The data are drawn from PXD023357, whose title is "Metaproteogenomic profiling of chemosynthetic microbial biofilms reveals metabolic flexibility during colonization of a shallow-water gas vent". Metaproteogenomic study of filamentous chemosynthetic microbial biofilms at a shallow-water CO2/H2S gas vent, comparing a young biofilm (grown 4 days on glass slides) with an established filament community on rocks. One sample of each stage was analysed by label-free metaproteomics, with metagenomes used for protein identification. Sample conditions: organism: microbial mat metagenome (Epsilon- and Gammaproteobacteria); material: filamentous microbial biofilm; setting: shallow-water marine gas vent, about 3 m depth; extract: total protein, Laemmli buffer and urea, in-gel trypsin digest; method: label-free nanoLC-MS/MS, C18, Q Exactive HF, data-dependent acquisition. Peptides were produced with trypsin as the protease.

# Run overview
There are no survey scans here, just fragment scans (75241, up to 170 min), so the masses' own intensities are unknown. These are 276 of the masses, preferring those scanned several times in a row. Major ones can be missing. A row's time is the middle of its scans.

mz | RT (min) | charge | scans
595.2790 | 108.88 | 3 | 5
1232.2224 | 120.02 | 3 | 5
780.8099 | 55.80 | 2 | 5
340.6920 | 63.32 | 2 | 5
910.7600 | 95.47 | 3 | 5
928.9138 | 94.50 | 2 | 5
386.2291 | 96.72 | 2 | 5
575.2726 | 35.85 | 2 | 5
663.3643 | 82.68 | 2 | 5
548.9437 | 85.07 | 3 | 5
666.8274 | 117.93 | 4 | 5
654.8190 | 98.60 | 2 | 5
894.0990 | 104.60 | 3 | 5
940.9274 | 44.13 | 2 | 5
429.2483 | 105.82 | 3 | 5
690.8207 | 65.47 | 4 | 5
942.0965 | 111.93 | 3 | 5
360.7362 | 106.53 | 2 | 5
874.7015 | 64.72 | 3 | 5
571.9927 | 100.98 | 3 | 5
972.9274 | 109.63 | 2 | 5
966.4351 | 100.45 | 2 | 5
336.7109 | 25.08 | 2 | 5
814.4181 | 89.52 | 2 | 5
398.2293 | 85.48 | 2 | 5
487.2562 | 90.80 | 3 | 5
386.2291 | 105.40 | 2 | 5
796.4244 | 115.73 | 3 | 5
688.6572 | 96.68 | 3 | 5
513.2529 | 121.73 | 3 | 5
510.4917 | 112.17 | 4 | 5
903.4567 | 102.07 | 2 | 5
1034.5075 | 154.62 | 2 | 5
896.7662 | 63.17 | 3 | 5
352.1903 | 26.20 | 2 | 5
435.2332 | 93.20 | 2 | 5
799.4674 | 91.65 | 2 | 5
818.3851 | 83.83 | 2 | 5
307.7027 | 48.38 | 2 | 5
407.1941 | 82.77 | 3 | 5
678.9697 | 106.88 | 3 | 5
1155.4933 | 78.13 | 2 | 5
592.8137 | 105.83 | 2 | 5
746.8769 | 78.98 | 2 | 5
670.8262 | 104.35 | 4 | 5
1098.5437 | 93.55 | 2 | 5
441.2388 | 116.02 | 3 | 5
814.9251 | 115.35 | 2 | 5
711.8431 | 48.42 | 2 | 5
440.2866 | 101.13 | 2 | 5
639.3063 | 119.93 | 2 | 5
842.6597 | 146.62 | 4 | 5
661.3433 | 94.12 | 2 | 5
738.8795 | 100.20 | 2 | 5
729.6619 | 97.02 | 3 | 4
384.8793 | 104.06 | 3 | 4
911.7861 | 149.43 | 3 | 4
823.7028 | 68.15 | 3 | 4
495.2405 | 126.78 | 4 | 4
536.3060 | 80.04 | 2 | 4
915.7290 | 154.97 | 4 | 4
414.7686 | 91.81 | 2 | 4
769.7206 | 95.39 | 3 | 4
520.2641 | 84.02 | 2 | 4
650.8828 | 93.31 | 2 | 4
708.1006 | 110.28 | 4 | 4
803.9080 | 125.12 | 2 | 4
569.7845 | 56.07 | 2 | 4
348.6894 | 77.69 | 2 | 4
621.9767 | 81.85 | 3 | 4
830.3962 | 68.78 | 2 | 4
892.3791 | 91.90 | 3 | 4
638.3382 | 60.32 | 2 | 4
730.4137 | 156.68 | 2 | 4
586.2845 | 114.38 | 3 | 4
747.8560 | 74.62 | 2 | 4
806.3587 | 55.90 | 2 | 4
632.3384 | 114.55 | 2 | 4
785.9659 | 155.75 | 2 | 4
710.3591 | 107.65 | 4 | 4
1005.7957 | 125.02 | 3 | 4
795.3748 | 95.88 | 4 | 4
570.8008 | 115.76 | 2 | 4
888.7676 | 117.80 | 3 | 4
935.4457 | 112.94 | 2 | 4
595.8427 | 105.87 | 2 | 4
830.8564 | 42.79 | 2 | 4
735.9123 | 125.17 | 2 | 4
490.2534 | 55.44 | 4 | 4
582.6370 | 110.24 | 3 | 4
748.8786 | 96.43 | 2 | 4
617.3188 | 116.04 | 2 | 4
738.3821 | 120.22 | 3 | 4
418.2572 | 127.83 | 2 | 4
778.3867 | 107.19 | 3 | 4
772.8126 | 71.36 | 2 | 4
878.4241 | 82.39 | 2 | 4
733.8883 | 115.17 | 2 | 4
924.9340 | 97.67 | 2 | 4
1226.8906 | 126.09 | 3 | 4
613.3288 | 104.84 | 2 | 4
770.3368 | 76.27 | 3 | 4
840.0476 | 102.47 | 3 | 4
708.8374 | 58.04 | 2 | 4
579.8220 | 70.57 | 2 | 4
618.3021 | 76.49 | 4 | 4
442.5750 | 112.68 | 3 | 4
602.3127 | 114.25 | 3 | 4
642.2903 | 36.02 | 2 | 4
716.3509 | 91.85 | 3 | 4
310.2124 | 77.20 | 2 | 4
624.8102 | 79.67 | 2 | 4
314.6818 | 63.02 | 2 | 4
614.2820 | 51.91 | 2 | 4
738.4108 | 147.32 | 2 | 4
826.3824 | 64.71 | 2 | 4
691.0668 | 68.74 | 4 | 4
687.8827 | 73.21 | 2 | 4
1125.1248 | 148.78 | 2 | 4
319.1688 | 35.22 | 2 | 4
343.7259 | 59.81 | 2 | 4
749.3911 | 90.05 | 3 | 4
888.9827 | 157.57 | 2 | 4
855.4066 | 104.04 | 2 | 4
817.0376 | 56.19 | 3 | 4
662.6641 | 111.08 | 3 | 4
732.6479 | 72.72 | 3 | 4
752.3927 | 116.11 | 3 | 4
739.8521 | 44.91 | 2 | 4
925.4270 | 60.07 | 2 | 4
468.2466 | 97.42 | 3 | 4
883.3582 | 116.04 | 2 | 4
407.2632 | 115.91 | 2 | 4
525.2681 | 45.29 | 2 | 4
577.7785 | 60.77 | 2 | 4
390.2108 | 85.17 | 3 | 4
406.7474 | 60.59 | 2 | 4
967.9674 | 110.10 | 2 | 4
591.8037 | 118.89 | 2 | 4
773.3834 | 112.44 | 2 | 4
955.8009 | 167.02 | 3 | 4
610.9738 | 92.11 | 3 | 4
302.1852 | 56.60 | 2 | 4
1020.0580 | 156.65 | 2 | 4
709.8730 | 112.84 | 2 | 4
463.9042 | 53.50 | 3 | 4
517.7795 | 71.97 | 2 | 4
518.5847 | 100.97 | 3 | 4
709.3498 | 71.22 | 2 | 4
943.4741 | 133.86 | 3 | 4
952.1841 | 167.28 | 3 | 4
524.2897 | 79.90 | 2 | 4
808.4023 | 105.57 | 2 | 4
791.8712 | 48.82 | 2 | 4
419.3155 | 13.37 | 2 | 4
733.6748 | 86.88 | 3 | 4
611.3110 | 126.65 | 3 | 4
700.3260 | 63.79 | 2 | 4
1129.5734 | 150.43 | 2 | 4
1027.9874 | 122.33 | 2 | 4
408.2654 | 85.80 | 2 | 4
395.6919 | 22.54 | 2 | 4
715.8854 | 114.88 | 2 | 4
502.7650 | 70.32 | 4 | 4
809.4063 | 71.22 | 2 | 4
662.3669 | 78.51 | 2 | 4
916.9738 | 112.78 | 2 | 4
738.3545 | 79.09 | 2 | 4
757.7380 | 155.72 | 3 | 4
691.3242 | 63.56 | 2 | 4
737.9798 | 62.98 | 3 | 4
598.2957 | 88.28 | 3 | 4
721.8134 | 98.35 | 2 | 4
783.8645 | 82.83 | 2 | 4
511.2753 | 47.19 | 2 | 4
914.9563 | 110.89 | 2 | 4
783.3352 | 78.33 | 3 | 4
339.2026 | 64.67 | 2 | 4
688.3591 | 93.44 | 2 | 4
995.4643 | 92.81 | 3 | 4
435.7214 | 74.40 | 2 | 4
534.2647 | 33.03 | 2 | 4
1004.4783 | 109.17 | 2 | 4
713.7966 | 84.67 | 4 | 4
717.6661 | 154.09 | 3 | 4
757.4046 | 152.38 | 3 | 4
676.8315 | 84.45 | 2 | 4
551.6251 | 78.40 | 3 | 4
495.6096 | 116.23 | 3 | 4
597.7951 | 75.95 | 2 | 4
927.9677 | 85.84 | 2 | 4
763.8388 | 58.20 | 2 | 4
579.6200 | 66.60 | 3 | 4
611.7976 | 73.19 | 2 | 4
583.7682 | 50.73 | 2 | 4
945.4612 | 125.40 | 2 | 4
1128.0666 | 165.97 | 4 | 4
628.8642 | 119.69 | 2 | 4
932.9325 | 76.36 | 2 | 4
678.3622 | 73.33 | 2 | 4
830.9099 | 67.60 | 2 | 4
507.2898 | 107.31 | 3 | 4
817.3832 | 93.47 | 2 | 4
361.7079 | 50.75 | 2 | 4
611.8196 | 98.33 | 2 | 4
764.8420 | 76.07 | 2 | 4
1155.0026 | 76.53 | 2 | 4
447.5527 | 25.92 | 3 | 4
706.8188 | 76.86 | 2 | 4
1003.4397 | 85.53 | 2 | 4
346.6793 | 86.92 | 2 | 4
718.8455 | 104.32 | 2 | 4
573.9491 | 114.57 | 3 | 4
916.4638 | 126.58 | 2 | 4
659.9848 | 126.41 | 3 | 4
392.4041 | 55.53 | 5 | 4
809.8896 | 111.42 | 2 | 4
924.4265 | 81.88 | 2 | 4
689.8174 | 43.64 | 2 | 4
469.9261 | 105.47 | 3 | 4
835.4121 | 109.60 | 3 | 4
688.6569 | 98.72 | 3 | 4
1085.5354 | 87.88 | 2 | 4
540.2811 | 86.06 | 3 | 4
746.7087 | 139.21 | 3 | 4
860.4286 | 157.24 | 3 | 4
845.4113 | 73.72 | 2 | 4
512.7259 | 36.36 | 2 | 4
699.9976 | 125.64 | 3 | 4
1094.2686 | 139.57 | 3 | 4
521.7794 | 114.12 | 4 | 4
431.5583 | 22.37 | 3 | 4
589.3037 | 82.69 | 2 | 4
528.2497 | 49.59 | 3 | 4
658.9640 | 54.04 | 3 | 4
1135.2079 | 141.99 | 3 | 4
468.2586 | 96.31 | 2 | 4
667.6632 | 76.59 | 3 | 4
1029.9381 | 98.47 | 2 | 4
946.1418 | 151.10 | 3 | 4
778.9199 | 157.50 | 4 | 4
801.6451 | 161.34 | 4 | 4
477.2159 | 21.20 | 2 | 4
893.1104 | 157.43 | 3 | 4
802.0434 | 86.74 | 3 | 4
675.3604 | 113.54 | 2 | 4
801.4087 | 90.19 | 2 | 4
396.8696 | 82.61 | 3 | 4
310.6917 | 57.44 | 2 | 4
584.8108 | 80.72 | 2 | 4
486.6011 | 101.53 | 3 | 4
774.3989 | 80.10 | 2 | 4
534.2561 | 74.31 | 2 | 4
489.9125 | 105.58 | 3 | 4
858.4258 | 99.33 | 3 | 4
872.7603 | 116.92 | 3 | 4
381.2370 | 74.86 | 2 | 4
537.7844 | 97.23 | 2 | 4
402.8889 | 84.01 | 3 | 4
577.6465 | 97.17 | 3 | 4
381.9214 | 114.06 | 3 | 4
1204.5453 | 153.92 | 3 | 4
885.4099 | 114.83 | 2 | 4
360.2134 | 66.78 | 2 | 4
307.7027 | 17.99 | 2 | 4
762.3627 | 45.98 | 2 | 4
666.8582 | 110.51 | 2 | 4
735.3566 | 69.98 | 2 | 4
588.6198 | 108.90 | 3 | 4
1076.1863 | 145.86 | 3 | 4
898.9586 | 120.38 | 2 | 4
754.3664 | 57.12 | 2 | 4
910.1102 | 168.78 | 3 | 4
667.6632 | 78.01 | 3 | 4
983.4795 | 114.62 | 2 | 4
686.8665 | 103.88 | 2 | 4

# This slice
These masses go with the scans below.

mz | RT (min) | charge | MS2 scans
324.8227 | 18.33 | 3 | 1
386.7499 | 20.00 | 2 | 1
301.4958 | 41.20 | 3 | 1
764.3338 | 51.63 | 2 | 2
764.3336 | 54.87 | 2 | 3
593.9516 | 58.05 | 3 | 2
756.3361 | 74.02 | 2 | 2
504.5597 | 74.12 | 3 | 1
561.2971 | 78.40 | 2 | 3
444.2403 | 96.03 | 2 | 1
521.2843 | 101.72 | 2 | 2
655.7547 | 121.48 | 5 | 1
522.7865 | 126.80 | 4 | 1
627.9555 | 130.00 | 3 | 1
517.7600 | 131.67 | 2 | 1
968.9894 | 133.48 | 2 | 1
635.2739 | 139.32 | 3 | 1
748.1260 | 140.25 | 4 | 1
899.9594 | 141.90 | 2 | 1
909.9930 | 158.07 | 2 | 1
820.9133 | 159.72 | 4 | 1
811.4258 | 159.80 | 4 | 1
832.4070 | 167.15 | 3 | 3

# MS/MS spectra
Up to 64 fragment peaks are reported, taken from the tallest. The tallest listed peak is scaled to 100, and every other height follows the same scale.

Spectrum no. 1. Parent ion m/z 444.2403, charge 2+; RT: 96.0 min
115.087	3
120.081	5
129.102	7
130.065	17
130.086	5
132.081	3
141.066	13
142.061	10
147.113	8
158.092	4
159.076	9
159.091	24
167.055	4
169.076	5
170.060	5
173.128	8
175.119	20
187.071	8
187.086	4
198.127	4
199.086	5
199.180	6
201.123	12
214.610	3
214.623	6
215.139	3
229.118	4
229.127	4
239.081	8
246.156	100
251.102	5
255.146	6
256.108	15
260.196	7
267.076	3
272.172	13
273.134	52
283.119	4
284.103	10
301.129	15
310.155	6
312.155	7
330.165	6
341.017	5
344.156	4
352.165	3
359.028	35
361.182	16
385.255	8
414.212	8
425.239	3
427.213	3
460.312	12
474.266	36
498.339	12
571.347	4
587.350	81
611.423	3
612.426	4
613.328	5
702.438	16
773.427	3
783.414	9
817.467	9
Best candidate: NWLIDAR
Posterior probability: 95%
Assignments:
y2 246.16
y5 587.35
a2 273.13
y4 474.27
imm. W 159.09
y1 175.12
y3 361.18
b2 301.13
ID-CO internal 201.12
b2-NH3 284.10
DA-CO internal 159.08
DA internal 187.07
b3 414.21
y3-NH3 344.16
y1-NH3 158.09
y2-NH3 229.13
b2-H2O 283.12
ID internal 229.12
y6 773.43

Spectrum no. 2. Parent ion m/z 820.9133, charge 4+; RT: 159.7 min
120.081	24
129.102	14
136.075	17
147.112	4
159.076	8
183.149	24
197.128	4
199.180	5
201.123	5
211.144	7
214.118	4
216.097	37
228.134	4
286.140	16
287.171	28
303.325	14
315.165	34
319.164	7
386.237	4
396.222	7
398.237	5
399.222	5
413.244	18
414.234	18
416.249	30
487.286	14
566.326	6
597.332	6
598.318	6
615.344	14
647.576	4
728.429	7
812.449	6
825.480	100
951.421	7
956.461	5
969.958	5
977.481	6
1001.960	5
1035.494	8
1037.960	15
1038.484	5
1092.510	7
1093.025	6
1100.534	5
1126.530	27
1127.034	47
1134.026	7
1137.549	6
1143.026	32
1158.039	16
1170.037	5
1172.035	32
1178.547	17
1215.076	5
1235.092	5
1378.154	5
Best candidate: TGGVVIGDIIAPIFFNTAEDGGC(cam)IPIQAPTAK plus a potassium ion in place of a proton (+37.956 Da), site not determined
Posterior probability: 40%
Other possibilities: other - 60%
Assignments:
y8 825.48
b3 216.10
b4 315.17
y21^2 1143.03
y4 416.25
a4 287.17
imm. F 120.08
PI-CO internal 183.15
y8^2 413.24
b5 414.23
y22^2 1178.55
IGD internal 286.14
y19^2 1037.96
y6 615.34
y1-H2O 129.10
y5 487.29
b2 159.08
y21-H2O^2 1134.03
PI internal 211.14
y7 728.43
b5-H2O 396.22
y6-NH3 598.32
b9 812.45
y6-H2O 597.33
b7-H2O 566.33
y4-NH3 399.22
y2-NH3 201.12
y4-H2O 398.24
y22-NH3^2 1170.04
y23^2 1235.09
a5 386.24
y1 147.11
GGV internal 214.12

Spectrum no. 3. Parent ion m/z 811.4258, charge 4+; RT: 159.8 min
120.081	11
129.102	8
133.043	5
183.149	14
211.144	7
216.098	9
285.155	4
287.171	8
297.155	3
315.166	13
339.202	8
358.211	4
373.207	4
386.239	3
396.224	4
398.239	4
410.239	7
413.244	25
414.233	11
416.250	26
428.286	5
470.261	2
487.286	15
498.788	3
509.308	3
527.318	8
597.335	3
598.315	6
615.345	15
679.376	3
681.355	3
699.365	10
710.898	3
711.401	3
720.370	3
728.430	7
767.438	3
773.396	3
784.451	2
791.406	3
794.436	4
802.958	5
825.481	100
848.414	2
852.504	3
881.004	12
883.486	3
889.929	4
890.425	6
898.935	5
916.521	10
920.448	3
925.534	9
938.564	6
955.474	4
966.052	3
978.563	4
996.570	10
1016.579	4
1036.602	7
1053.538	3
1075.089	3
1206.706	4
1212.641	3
Best candidate: TGGVVIGDIIAPIFFNTAEDGGC(cam)IPIQAPTAK
Posterior probability: 90%
Assignments:
y8 825.48
y4 416.25
y8^2 413.24
y6 615.35
y5 487.29
PI-CO internal 183.15
b4 315.17
imm. F 120.08
b5 414.23
b8 699.37
b11 996.57
b10 925.53
b3 216.10
PIQ internal 339.20
b6 527.32
y1-H2O 129.10
a4 287.17
PI internal 211.14
PIQA internal 410.24
y7 728.43
y6-NH3 598.32
y9 938.56
imm. C(cam) 133.04
b9-H2O 794.44
b13 1206.71
b5-H2O 396.22
b11-H2O 978.56
y4-H2O 398.24
PIF internal 358.21
b8-H2O 681.36
b4-H2O 297.16
y7-NH3 711.40
PIFFNT internal 720.37
y12 1212.64
y6-H2O 597.34
a5 386.24
b6-H2O 509.31
y5-NH3 470.26

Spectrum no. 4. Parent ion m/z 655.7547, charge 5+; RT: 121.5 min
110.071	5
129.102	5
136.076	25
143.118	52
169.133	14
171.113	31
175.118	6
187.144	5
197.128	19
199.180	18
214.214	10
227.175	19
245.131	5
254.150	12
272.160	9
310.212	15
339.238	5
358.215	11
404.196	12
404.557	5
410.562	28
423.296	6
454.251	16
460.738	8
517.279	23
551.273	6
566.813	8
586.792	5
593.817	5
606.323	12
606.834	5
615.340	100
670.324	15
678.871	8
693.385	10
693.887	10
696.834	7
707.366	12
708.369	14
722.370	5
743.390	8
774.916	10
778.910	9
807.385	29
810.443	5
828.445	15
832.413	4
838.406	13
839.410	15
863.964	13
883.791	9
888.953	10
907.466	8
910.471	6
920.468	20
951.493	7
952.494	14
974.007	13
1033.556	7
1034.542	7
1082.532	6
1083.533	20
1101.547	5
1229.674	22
Best candidate: none found

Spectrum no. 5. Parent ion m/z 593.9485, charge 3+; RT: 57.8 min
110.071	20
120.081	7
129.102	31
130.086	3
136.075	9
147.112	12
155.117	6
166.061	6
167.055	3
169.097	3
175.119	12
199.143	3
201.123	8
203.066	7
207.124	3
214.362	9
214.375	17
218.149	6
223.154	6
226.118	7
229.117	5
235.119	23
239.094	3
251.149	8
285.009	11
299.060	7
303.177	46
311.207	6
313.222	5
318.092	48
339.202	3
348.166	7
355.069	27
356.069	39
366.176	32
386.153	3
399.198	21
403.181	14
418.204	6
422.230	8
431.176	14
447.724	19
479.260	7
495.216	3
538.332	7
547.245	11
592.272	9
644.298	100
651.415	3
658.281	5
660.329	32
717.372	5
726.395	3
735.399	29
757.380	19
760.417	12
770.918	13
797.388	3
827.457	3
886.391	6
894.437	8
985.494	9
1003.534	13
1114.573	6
Best candidate: unknown

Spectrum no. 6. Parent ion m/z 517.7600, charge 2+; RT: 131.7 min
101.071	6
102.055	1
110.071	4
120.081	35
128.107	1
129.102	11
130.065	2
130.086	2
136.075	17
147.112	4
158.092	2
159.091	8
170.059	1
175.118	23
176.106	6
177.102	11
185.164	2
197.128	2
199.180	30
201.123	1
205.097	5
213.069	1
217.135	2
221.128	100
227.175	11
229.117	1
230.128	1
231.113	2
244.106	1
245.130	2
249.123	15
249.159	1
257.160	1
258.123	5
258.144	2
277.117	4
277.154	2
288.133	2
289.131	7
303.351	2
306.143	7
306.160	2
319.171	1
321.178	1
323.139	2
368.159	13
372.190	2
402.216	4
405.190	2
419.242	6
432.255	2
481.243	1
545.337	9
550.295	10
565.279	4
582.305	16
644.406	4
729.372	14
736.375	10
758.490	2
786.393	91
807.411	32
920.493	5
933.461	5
Best candidate: TFGFYLMR
Posterior probability: 99%
Assignments:
a2 221.13
y6 786.39
imm. F 120.08
y1 175.12
imm. Y 136.08
y4 582.31
b2 249.12
GFY internal 368.16
FG-CO internal 177.10
y2-NH3 289.13
b3 306.14
y3 419.24
y7 933.46
FG internal 205.10
y4-NH3 565.28
y3-NH3 402.22
y1-NH3 158.09
b3-H2O 288.13
LM-CO internal 217.14
y2 306.16
b2-H2O 231.11
YL internal 277.15
LM internal 245.13
GFYL internal 481.24
YL-CO internal 249.16

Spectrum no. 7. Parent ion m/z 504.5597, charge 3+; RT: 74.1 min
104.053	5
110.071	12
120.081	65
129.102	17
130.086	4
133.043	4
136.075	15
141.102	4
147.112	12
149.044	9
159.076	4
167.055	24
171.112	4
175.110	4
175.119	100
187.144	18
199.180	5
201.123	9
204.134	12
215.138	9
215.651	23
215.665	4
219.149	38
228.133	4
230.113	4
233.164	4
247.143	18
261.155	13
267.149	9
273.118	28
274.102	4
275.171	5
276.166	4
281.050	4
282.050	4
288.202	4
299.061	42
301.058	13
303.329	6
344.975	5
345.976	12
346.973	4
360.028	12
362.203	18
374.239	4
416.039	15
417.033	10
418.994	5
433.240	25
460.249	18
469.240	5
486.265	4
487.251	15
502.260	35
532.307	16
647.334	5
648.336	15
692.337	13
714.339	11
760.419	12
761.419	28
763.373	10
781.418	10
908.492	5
Best candidate: ASMAEMGAAC(cam)VASAGK
Posterior probability: 90%
Assignments:
y5 433.24
y4 362.20
y1-H2O 129.10
y6 532.31
y7 692.34
y2 204.13
y1 147.11
y8 763.37
y3 275.17
imm. M 104.05
imm. C(cam) 133.04
y1-NH3 130.09
b2 159.08

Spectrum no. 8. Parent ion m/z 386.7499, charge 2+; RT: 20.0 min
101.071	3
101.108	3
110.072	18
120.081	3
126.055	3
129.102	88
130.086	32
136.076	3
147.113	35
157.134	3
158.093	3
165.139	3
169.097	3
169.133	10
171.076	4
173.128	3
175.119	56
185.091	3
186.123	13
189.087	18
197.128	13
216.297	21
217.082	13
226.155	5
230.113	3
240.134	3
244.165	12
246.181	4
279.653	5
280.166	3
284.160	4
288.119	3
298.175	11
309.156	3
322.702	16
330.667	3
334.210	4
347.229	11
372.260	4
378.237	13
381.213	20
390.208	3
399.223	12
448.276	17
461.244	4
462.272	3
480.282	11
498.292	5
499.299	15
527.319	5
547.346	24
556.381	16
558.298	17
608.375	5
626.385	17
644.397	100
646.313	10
Best candidate: KPVTTVK
Posterior probability: 95%
Assignments:
y6 644.40
y1-H2O 129.10
y1 147.11
y1-NH3 130.09
y5 547.35
y4 448.28
b6 626.39
y6^2 322.70
parent-NH3^2 378.24
PVTT internal 399.22
y3 347.23
PVT internal 298.18
PVTTV internal 498.29
b5 527.32
b6-H2O 608.38
b2 226.16
y2 246.18
PVT-H2O internal 280.17
a1 101.11

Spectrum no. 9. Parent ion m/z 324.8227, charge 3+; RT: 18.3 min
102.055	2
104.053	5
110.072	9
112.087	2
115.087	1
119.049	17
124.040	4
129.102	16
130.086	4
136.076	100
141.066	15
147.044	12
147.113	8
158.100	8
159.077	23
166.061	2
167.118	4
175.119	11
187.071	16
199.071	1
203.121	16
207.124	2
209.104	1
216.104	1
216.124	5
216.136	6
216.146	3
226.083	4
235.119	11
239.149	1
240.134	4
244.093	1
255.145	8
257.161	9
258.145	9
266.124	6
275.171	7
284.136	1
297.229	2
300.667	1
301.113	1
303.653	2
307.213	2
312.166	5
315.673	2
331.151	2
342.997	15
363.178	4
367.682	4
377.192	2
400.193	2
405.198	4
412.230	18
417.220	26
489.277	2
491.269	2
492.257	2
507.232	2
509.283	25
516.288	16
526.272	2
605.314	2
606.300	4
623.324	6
Best candidate: YGENPHQK
Posterior probability: 99%
Assignments:
imm. Y 136.08
y4 509.28
GE-CO internal 159.08
y3 412.23
GE internal 187.07
y1-H2O 129.10
PH internal 235.12
y2-NH3 258.15
imm. H 110.07
y2-H2O 257.16
y4^2 255.15
y1 147.11
y2 275.17
HQ internal 266.12
y5 623.32
y5^2 312.17
y7^2 405.20
PHQ internal 363.18
y6-H2O^2 367.68
y1-NH3 130.09
EN-H2O internal 226.08
y5-NH3 606.30
imm. E 102.06
y4-H2O 491.27
PH-CO internal 207.12
y5-NH3^2 303.65
y4-NH3 492.26
EN internal 244.09
GEN internal 301.11

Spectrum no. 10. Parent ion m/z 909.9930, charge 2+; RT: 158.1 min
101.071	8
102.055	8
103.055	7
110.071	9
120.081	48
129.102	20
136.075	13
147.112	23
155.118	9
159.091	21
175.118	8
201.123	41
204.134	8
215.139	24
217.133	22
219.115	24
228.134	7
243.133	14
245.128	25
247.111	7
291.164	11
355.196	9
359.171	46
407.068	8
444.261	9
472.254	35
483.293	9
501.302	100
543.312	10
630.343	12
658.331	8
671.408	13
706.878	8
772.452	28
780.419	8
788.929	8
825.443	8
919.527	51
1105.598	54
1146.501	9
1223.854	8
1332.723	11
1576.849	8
Best candidate: IEPFNLWFTGLPLSGK
Posterior probability: 99%
Assignments:
y5 501.30
y10 1105.60
y9 919.53
imm. F 120.08
PFN internal 359.17
LS internal 201.12
PFNL internal 472.25
y8 772.45
PF internal 245.13
a2 215.14
y1 147.11
PF-CO internal 217.13
imm. W 159.09
y1-H2O 129.10
b2 243.13
y7 671.41
y12 1332.72
y3 291.16
y5-H2O 483.29
PLSG internal 355.20
y2 204.13
y14-NH3^2 780.42
PFNLW internal 658.33
y14^2 788.93
y14 1576.85
imm. E 102.06
NL internal 228.13

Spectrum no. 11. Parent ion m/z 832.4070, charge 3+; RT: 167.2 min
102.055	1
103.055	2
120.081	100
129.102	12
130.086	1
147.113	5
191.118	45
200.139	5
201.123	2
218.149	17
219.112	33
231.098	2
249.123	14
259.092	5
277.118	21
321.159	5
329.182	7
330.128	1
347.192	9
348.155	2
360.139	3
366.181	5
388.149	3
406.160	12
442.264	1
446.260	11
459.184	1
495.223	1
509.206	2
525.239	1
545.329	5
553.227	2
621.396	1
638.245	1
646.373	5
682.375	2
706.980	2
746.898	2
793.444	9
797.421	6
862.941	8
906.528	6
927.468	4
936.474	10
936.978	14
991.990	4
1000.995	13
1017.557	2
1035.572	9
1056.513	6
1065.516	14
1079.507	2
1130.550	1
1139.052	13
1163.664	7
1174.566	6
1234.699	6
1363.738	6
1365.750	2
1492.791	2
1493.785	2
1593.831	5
Best candidate: none found

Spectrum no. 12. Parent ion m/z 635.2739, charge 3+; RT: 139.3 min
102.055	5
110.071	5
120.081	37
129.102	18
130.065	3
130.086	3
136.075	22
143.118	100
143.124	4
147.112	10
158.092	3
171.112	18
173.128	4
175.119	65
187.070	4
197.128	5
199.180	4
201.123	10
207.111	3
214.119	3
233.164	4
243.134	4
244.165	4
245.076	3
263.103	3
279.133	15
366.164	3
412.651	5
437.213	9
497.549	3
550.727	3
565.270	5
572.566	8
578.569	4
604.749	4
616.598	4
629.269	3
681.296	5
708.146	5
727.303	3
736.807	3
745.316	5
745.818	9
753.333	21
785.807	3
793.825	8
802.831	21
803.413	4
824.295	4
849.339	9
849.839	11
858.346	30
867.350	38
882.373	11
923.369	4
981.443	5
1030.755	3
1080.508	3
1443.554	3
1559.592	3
Best candidate: GIEDELEVVEGMQFDR with a calcium ion in place of two protons (+37.947 Da); the site is not settled
Posterior probability: 90%
Assignments:
a2 143.12
y1 175.12
y14^2 867.35
imm. F 120.08
y14-H2O^2 858.35
y6 753.33
y13^2 802.83
b2 171.11
y7 882.37
y3 437.21
y13-H2O^2 793.83
y4 565.27
y8 981.44
y12^2 745.32
imm. E 102.06
IE internal 243.13
EG internal 187.07
b8 923.37
y14^3 578.57
b7 824.30
y1-NH3 158.09
y9 1080.51
y12-NH3^2 736.81
ED internal 245.08
FD internal 263.10
parent-H2O^3 629.27

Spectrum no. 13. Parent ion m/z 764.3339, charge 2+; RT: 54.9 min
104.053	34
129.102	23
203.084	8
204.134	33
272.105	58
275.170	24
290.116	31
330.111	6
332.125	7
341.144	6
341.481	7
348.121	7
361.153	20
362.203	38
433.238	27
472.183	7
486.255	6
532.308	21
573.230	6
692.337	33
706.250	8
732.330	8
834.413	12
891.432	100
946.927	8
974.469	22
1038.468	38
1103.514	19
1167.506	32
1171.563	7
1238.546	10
Relative to scan 7, this peptide measures about 16.00 Da heavier. Recurring here: that scan's y2, y3, y4, y5, y6 and y7.
Best candidate: ASMAEM(ox)GAAC(cam)VASAGK
Posterior probability: 99%
Assignments:
y10 891.43
b3-H2O 272.11
y4 362.20
y11 1038.47
imm. M 104.05
y2 204.13
y7 692.34
y12 1167.51
b3 290.12
y5 433.24
y3 275.17
y1-H2O 129.10
y11-CH4SO 974.47
y6 532.31
b4 361.15
y12-CH4SO 1103.51
y9 834.41
y13 1238.55
parent-CH4SO^2 732.33
MA internal 203.08
b5-H2O 472.18
MAE internal 332.13
AEM(ox) internal 348.12
b6-CH4SO 573.23
AEM(ox)-H2O internal 330.11

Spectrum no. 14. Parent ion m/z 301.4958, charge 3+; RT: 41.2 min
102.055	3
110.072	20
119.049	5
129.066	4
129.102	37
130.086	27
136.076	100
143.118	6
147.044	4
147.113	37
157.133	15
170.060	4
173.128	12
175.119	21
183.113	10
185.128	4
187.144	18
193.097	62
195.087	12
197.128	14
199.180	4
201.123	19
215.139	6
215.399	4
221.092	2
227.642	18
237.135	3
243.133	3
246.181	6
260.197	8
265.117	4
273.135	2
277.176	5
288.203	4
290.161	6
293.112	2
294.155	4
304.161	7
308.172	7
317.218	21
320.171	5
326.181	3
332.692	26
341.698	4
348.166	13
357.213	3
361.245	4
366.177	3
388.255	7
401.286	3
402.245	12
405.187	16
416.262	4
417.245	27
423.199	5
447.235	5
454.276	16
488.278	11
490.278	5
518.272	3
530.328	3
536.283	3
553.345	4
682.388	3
Best candidate: GYEVHGIK
Posterior probability: 70%
Other possibilities: GYEVHGLK - 30%
Assignments (top candidate):
imm. Y 136.08
a2 193.10
y1 147.11
y1-H2O 129.10
y1-NH3 130.09
y6-H2O^2 332.69
y3 317.22
imm. H 110.07
y4^2 227.64
y4 454.28
EVH-H2O internal 348.17
HG internal 195.09
y2 260.20
HGI internal 308.17
y5^2 277.18
EVHG internal 423.20
YE-CO internal 265.12
y5 553.35
y6^2 341.70
VHG internal 294.16
y6 682.39
imm. E 102.06
VH internal 237.14
EVH internal 366.18
YE internal 293.11
b2 221.09

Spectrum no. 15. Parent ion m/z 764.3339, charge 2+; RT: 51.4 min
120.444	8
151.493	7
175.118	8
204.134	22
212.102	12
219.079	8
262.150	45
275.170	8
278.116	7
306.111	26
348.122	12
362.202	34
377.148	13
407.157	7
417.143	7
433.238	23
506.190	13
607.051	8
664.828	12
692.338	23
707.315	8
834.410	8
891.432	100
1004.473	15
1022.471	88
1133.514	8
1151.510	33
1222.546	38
Same precursor as scan 13, but 3 min earlier. A modification may sit on another residue here, which would move the fragments between the two sites. Shared peaks include scan 13's y2, y3, y4, y5, y7, y9 and y10.
Best candidate: ASM(ox)AEMGAAC(cam)VASAGK
Posterior probability: 99%
Assignments:
y10 891.43
y11 1022.47
y13 1222.55
y4 362.20
y12 1151.51
b3 306.11
y5 433.24
y7 692.34
y2 204.13
b4 377.15
b5 506.19
M(ox)AE internal 348.12
y9 834.41
y12-H2O 1133.51
y3 275.17
M(ox)A internal 219.08
a3 278.12

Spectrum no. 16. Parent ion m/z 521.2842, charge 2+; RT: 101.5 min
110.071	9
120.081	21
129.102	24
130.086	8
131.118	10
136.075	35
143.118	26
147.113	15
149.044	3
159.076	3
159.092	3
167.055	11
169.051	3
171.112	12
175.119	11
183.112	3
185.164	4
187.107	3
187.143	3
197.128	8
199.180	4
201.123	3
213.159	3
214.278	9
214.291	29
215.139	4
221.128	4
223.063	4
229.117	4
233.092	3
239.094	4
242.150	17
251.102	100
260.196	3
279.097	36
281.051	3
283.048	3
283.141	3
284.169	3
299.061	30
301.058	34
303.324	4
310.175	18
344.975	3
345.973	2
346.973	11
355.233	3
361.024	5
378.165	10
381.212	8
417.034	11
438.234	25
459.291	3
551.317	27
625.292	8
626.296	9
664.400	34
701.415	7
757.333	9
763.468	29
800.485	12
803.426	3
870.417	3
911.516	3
Best candidate: DYVLIGAYK
Posterior probability: 99%
Assignments:
a2 251.10
b2 279.10
imm. Y 136.08
y6 664.40
y7 763.47
y5 551.32
IG-CO internal 143.12
y4 438.23
y1-H2O 129.10
y2 310.18
IGA internal 242.15
y1 147.11
IG internal 171.11
b3 378.17
y3 381.21
y1-NH3 130.09
VL-CO internal 185.16
LIGA internal 355.23
VL internal 213.16

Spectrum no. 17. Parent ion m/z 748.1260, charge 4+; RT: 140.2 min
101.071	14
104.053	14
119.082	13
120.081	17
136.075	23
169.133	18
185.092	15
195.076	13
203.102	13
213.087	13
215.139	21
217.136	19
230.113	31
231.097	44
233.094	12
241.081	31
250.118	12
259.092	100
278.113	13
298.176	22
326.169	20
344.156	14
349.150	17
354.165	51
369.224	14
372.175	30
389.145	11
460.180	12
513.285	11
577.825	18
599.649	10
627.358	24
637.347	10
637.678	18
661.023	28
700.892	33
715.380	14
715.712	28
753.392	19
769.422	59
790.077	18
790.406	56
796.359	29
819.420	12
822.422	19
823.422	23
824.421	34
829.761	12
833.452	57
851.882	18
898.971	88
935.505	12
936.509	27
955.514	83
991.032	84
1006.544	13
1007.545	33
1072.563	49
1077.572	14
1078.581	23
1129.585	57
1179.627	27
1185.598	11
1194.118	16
Best candidate: EEIMTQNYALMQHFVLVTQGMRPPR
Posterior probability: 99%
Assignments:
b2 259.09
y15^2 898.97
y17^2 991.03
y16^2 955.51
y13^2 769.42
y19^2 1129.59
y14^2 833.45
b3-H2O 354.17
y18^2 1072.56
a2 231.10
y7-NH3 824.42
y12^2 700.89
b2-H2O 241.08
TQ internal 230.11
b3 372.18
y17^3 661.02
y18^3+i 715.71
y11^2 627.36
imm. Y 136.08
y19^3 753.39
y16^3+i 637.68
y10^2 577.83
imm. F 120.08
NYA internal 349.15
imm. M 104.05
imm. Q 101.07
y18^3 715.38
y3 369.22
TQN internal 344.16
NY internal 278.11
y21^3 829.76
NY-CO internal 250.12
MT internal 233.09
y13^3 513.29
y15^3 599.65
y16^3 637.35

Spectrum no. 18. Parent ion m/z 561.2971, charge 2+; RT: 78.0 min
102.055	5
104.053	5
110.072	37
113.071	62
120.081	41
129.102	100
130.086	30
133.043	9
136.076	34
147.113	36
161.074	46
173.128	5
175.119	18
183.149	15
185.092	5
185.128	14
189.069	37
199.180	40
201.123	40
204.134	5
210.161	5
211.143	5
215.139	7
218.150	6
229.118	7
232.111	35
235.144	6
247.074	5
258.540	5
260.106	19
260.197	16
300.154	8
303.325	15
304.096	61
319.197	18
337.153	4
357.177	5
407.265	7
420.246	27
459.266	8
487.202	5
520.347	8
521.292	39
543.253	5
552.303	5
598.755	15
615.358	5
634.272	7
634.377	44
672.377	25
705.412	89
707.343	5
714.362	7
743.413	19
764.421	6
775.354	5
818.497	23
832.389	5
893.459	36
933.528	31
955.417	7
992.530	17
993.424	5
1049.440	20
Best candidate: GMDIAITTTAK
Posterior probability: 99%
Assignments:
y1-H2O 129.10
y7 705.41
b3 304.10
a2 161.07
y6 634.38
y2-NH3 201.12
y5 521.29
b2 189.07
y1 147.11
y9 933.53
y1-NH3 130.09
y4 420.25
y8 818.50
y3 319.20
IA internal 185.13
DIA internal 300.15
DI internal 229.12
IT internal 215.14
y2 218.15
MD internal 247.07
imm. M 104.05

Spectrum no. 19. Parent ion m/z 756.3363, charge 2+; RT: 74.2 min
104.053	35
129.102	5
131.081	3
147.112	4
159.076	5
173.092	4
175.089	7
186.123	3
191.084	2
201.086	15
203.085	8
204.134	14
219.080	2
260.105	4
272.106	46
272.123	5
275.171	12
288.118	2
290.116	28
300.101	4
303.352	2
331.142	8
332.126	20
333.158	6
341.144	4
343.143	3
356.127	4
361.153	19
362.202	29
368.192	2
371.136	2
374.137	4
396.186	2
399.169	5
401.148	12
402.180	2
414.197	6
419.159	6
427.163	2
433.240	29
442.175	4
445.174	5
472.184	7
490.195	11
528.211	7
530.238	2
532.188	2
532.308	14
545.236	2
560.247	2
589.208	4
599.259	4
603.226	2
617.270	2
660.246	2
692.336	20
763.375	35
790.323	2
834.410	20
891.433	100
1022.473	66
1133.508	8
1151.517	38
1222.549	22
Same neutral mass as scan 7, in a different charge state and at about the same time. Recurring here: scan 7's y1, y2, y3, y4, y5, y6, y7 and y8.
Best candidate: ASMAEMGAAC(cam)VASAGK
Posterior probability: 99%
Assignments:
y10 891.43
y11 1022.47
b3-H2O 272.11
y12 1151.52
imm. M 104.05
y8 763.38
y5 433.24
y4 362.20
b3 290.12
y13 1222.55
y9 834.41
y7 692.34
MAE internal 332.13
b4 361.15
AE internal 201.09
y6 532.31
y2 204.13
y3 275.17
b5 490.20
MA internal 203.09
y12-H2O 1133.51
AC(cam)V internal 331.14
b5-H2O 472.18
MA-CO internal 175.09
SMAE internal 419.16
a4 333.16
b2 159.08
y1-H2O 129.10
C(cam)V internal 260.11
AE-CO internal 173.09
y1 147.11
a2 131.08
b4-H2O 343.14
y2-H2O 186.12
SM internal 219.08
b6-H2O 603.23
AAC(cam)V internal 402.18
SM-CO internal 191.08
b7-H2O 660.25

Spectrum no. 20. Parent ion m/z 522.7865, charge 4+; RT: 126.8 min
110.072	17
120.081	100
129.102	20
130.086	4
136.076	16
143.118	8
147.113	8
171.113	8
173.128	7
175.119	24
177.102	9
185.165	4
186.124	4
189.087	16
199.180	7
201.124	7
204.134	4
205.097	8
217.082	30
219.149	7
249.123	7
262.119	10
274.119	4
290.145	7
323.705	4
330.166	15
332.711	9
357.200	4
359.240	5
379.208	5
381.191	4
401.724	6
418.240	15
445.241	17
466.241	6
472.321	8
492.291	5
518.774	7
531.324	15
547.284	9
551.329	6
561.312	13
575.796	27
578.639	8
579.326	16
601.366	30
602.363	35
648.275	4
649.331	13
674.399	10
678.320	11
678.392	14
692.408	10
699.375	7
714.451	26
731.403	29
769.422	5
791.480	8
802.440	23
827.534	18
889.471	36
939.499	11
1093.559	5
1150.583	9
Best candidate: IGAIHSIVFGGFSAEALKDR
Posterior probability: 99%
Assignments:
imm. F 120.08
y8 889.47
y5 602.36
y6 731.40
y11^2 575.80
y1 175.12
y7 802.44
y8^2 445.24
imm. H 110.07
b6 579.33
y3 418.24
y4 531.32
b6-H2O 561.31
y12^2 649.33
b7-H2O 674.40
FGG internal 262.12
b7 692.41
y11 1150.58
FG-CO internal 177.10
y10^2 547.28
a2 143.12
FG internal 205.10
b2 171.11
b8 791.48
y16^3 578.64
y9^2 518.77
SI-CO internal 173.13
SI internal 201.12
y2 290.15
y13^3 466.24
y7^2 401.72
a6 551.33
GAIH internal 379.21
y10 1093.56
b5 492.29
y6-H2O^2 357.20

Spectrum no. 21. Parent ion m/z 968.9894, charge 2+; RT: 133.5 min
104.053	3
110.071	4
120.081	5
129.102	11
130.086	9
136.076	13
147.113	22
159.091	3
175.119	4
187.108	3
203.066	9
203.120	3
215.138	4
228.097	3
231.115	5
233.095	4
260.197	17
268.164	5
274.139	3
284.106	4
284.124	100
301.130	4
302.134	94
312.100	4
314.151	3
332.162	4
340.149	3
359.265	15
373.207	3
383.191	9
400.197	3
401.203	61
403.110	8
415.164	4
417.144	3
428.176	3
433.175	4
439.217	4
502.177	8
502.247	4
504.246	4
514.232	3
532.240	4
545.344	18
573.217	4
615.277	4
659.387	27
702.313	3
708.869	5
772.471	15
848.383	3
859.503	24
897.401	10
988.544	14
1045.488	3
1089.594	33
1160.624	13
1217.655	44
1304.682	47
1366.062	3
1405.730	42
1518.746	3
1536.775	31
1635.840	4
Best candidate: DSVVMTSGATESINWVIK
Posterior probability: 99%
Assignments:
b3-H2O 284.12
b3 302.13
b4 401.20
y12 1304.68
y11 1217.66
y13 1405.73
y9 1089.59
y14 1536.78
y5 659.39
y7 859.50
y1 147.11
y4 545.34
y2 260.20
y3 359.27
y6 772.47
y8 988.54
y10 1160.62
y1-H2O 129.10
y1-NH3 130.09
b2 203.07
b4-H2O 383.19
VM internal 231.12
b5 532.24
b6-H2O 615.28
y15 1635.84
NW internal 301.13
MT internal 233.10
VMT internal 332.16
a5 504.25
VM-CO internal 203.12
b7-H2O 702.31
NWV internal 400.20
a3 274.14
a4 373.21
b5-H2O 514.23
imm. W 159.09
SV internal 187.11
imm. M 104.05
VMT-H2O internal 314.15
b9 848.38

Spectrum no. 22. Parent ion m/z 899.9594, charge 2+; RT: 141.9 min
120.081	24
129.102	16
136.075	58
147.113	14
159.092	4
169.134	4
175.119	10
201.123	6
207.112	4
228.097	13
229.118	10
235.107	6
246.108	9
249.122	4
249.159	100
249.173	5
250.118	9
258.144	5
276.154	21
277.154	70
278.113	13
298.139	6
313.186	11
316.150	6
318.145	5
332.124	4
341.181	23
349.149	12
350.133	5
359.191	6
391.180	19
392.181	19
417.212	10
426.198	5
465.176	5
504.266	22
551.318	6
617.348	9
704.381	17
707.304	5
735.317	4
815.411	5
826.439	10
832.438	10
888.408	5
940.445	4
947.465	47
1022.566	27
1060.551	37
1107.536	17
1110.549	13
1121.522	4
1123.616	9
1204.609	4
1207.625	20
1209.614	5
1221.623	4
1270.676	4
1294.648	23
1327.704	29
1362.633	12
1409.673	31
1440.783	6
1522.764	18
Best candidate: LYLDSFIDQSIIDEK
Posterior probability: 99%
Assignments:
a2 249.16
b2 277.15
imm. Y 136.08
y8 947.47
y9 1060.55
y12 1409.67
imm. F 120.08
y11 1294.65
y4 504.27
y2 276.15
y10 1207.63
YLD internal 392.18
y3 391.18
y13 1522.76
y6 704.38
y1-H2O 129.10
y1 147.11
LD internal 229.12
y7 832.44
y5 617.35
SI internal 201.12
LDS internal 316.15
LDS-H2O internal 298.14
SF internal 235.11
y7-NH3 815.41
y2-H2O 258.14
DSF internal 350.13
DSF-H2O internal 332.12
SF-CO internal 207.11

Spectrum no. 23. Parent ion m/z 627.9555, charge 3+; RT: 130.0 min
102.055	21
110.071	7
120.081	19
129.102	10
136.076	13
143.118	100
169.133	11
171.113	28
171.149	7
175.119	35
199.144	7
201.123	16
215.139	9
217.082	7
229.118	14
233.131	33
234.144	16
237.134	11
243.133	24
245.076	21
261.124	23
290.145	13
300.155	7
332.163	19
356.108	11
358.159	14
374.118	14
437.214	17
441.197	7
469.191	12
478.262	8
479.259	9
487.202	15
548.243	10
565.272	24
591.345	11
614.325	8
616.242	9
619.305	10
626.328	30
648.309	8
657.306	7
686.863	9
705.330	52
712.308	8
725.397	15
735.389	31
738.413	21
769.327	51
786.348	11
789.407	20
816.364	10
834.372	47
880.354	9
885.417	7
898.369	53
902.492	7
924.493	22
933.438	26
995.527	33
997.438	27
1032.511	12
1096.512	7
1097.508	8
Against scan 12, the neutral mass is about 21.96 Da lighter. The peaks in common include that scan's b2, y1, y3 and y4.
Best candidate: GIEDELEVVEGM(ox)QFDR
Posterior probability: 99%
Assignments:
a2 143.12
y7 898.37
y6-CH4SO 705.33
y6 769.33
y7-CH4SO 834.37
y1 175.12
b2 171.11
y8 997.44
y8-CH4SO 933.44
y4 565.27
imm. E 102.06
imm. F 120.08
y3 437.21
IEDE internal 487.20
EDE internal 374.12
IED internal 358.16
y2 290.15
y9-CH4SO 1032.51
EDE-H2O internal 356.11
b7 786.35
y4-NH3 548.24
y7-H2O 880.35
y5 712.31
y5-CH4SO 648.31
y9+i 1097.51
b3 300.16
b6 657.31
b8 885.42
y9 1096.51

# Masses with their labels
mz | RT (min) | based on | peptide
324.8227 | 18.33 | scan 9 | YGENPHQK
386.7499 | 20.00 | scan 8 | KPVTTVK
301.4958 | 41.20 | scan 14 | GYEVHGIK (I or L uncertain)
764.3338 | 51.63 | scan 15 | ASM(ox)AEMGAAC(cam)VASAGK
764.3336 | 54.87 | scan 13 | ASMAEM(ox)GAAC(cam)VASAGK
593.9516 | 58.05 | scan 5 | unknown
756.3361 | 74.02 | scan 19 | ASMAEMGAAC(cam)VASAGK
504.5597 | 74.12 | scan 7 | ASMAEMGAAC(cam)VASAGK
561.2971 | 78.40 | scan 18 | GMDIAITTTAK
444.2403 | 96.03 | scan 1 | NWLIDAR
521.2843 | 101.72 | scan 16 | DYVLIGAYK
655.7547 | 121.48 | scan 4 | unknown
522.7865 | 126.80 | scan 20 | IGAIHSIVFGGFSAEALKDR
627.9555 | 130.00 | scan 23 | GIEDELEVVEGM(ox)QFDR
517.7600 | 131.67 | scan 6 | TFGFYLMR
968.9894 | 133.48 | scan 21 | DSVVMTSGATESINWVIK
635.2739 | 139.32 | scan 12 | GIEDELEVVEGMQFDR with a calcium ion in place of two protons (+37.947 Da); the site is not settled
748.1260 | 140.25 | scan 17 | EEIMTQNYALMQHFVLVTQGMRPPR
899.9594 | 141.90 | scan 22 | LYLDSFIDQSIIDEK
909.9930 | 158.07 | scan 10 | IEPFNLWFTGLPLSGK
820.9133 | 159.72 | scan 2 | TGGVVIGDIIAPIFFNTAEDGGC(cam)IPIQAPTAK with a potassium ion in place of a proton (+37.956 Da); the site is not settled (only a guess)
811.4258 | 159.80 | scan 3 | TGGVVIGDIIAPIFFNTAEDGGC(cam)IPIQAPTAK
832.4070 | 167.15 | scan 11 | unknown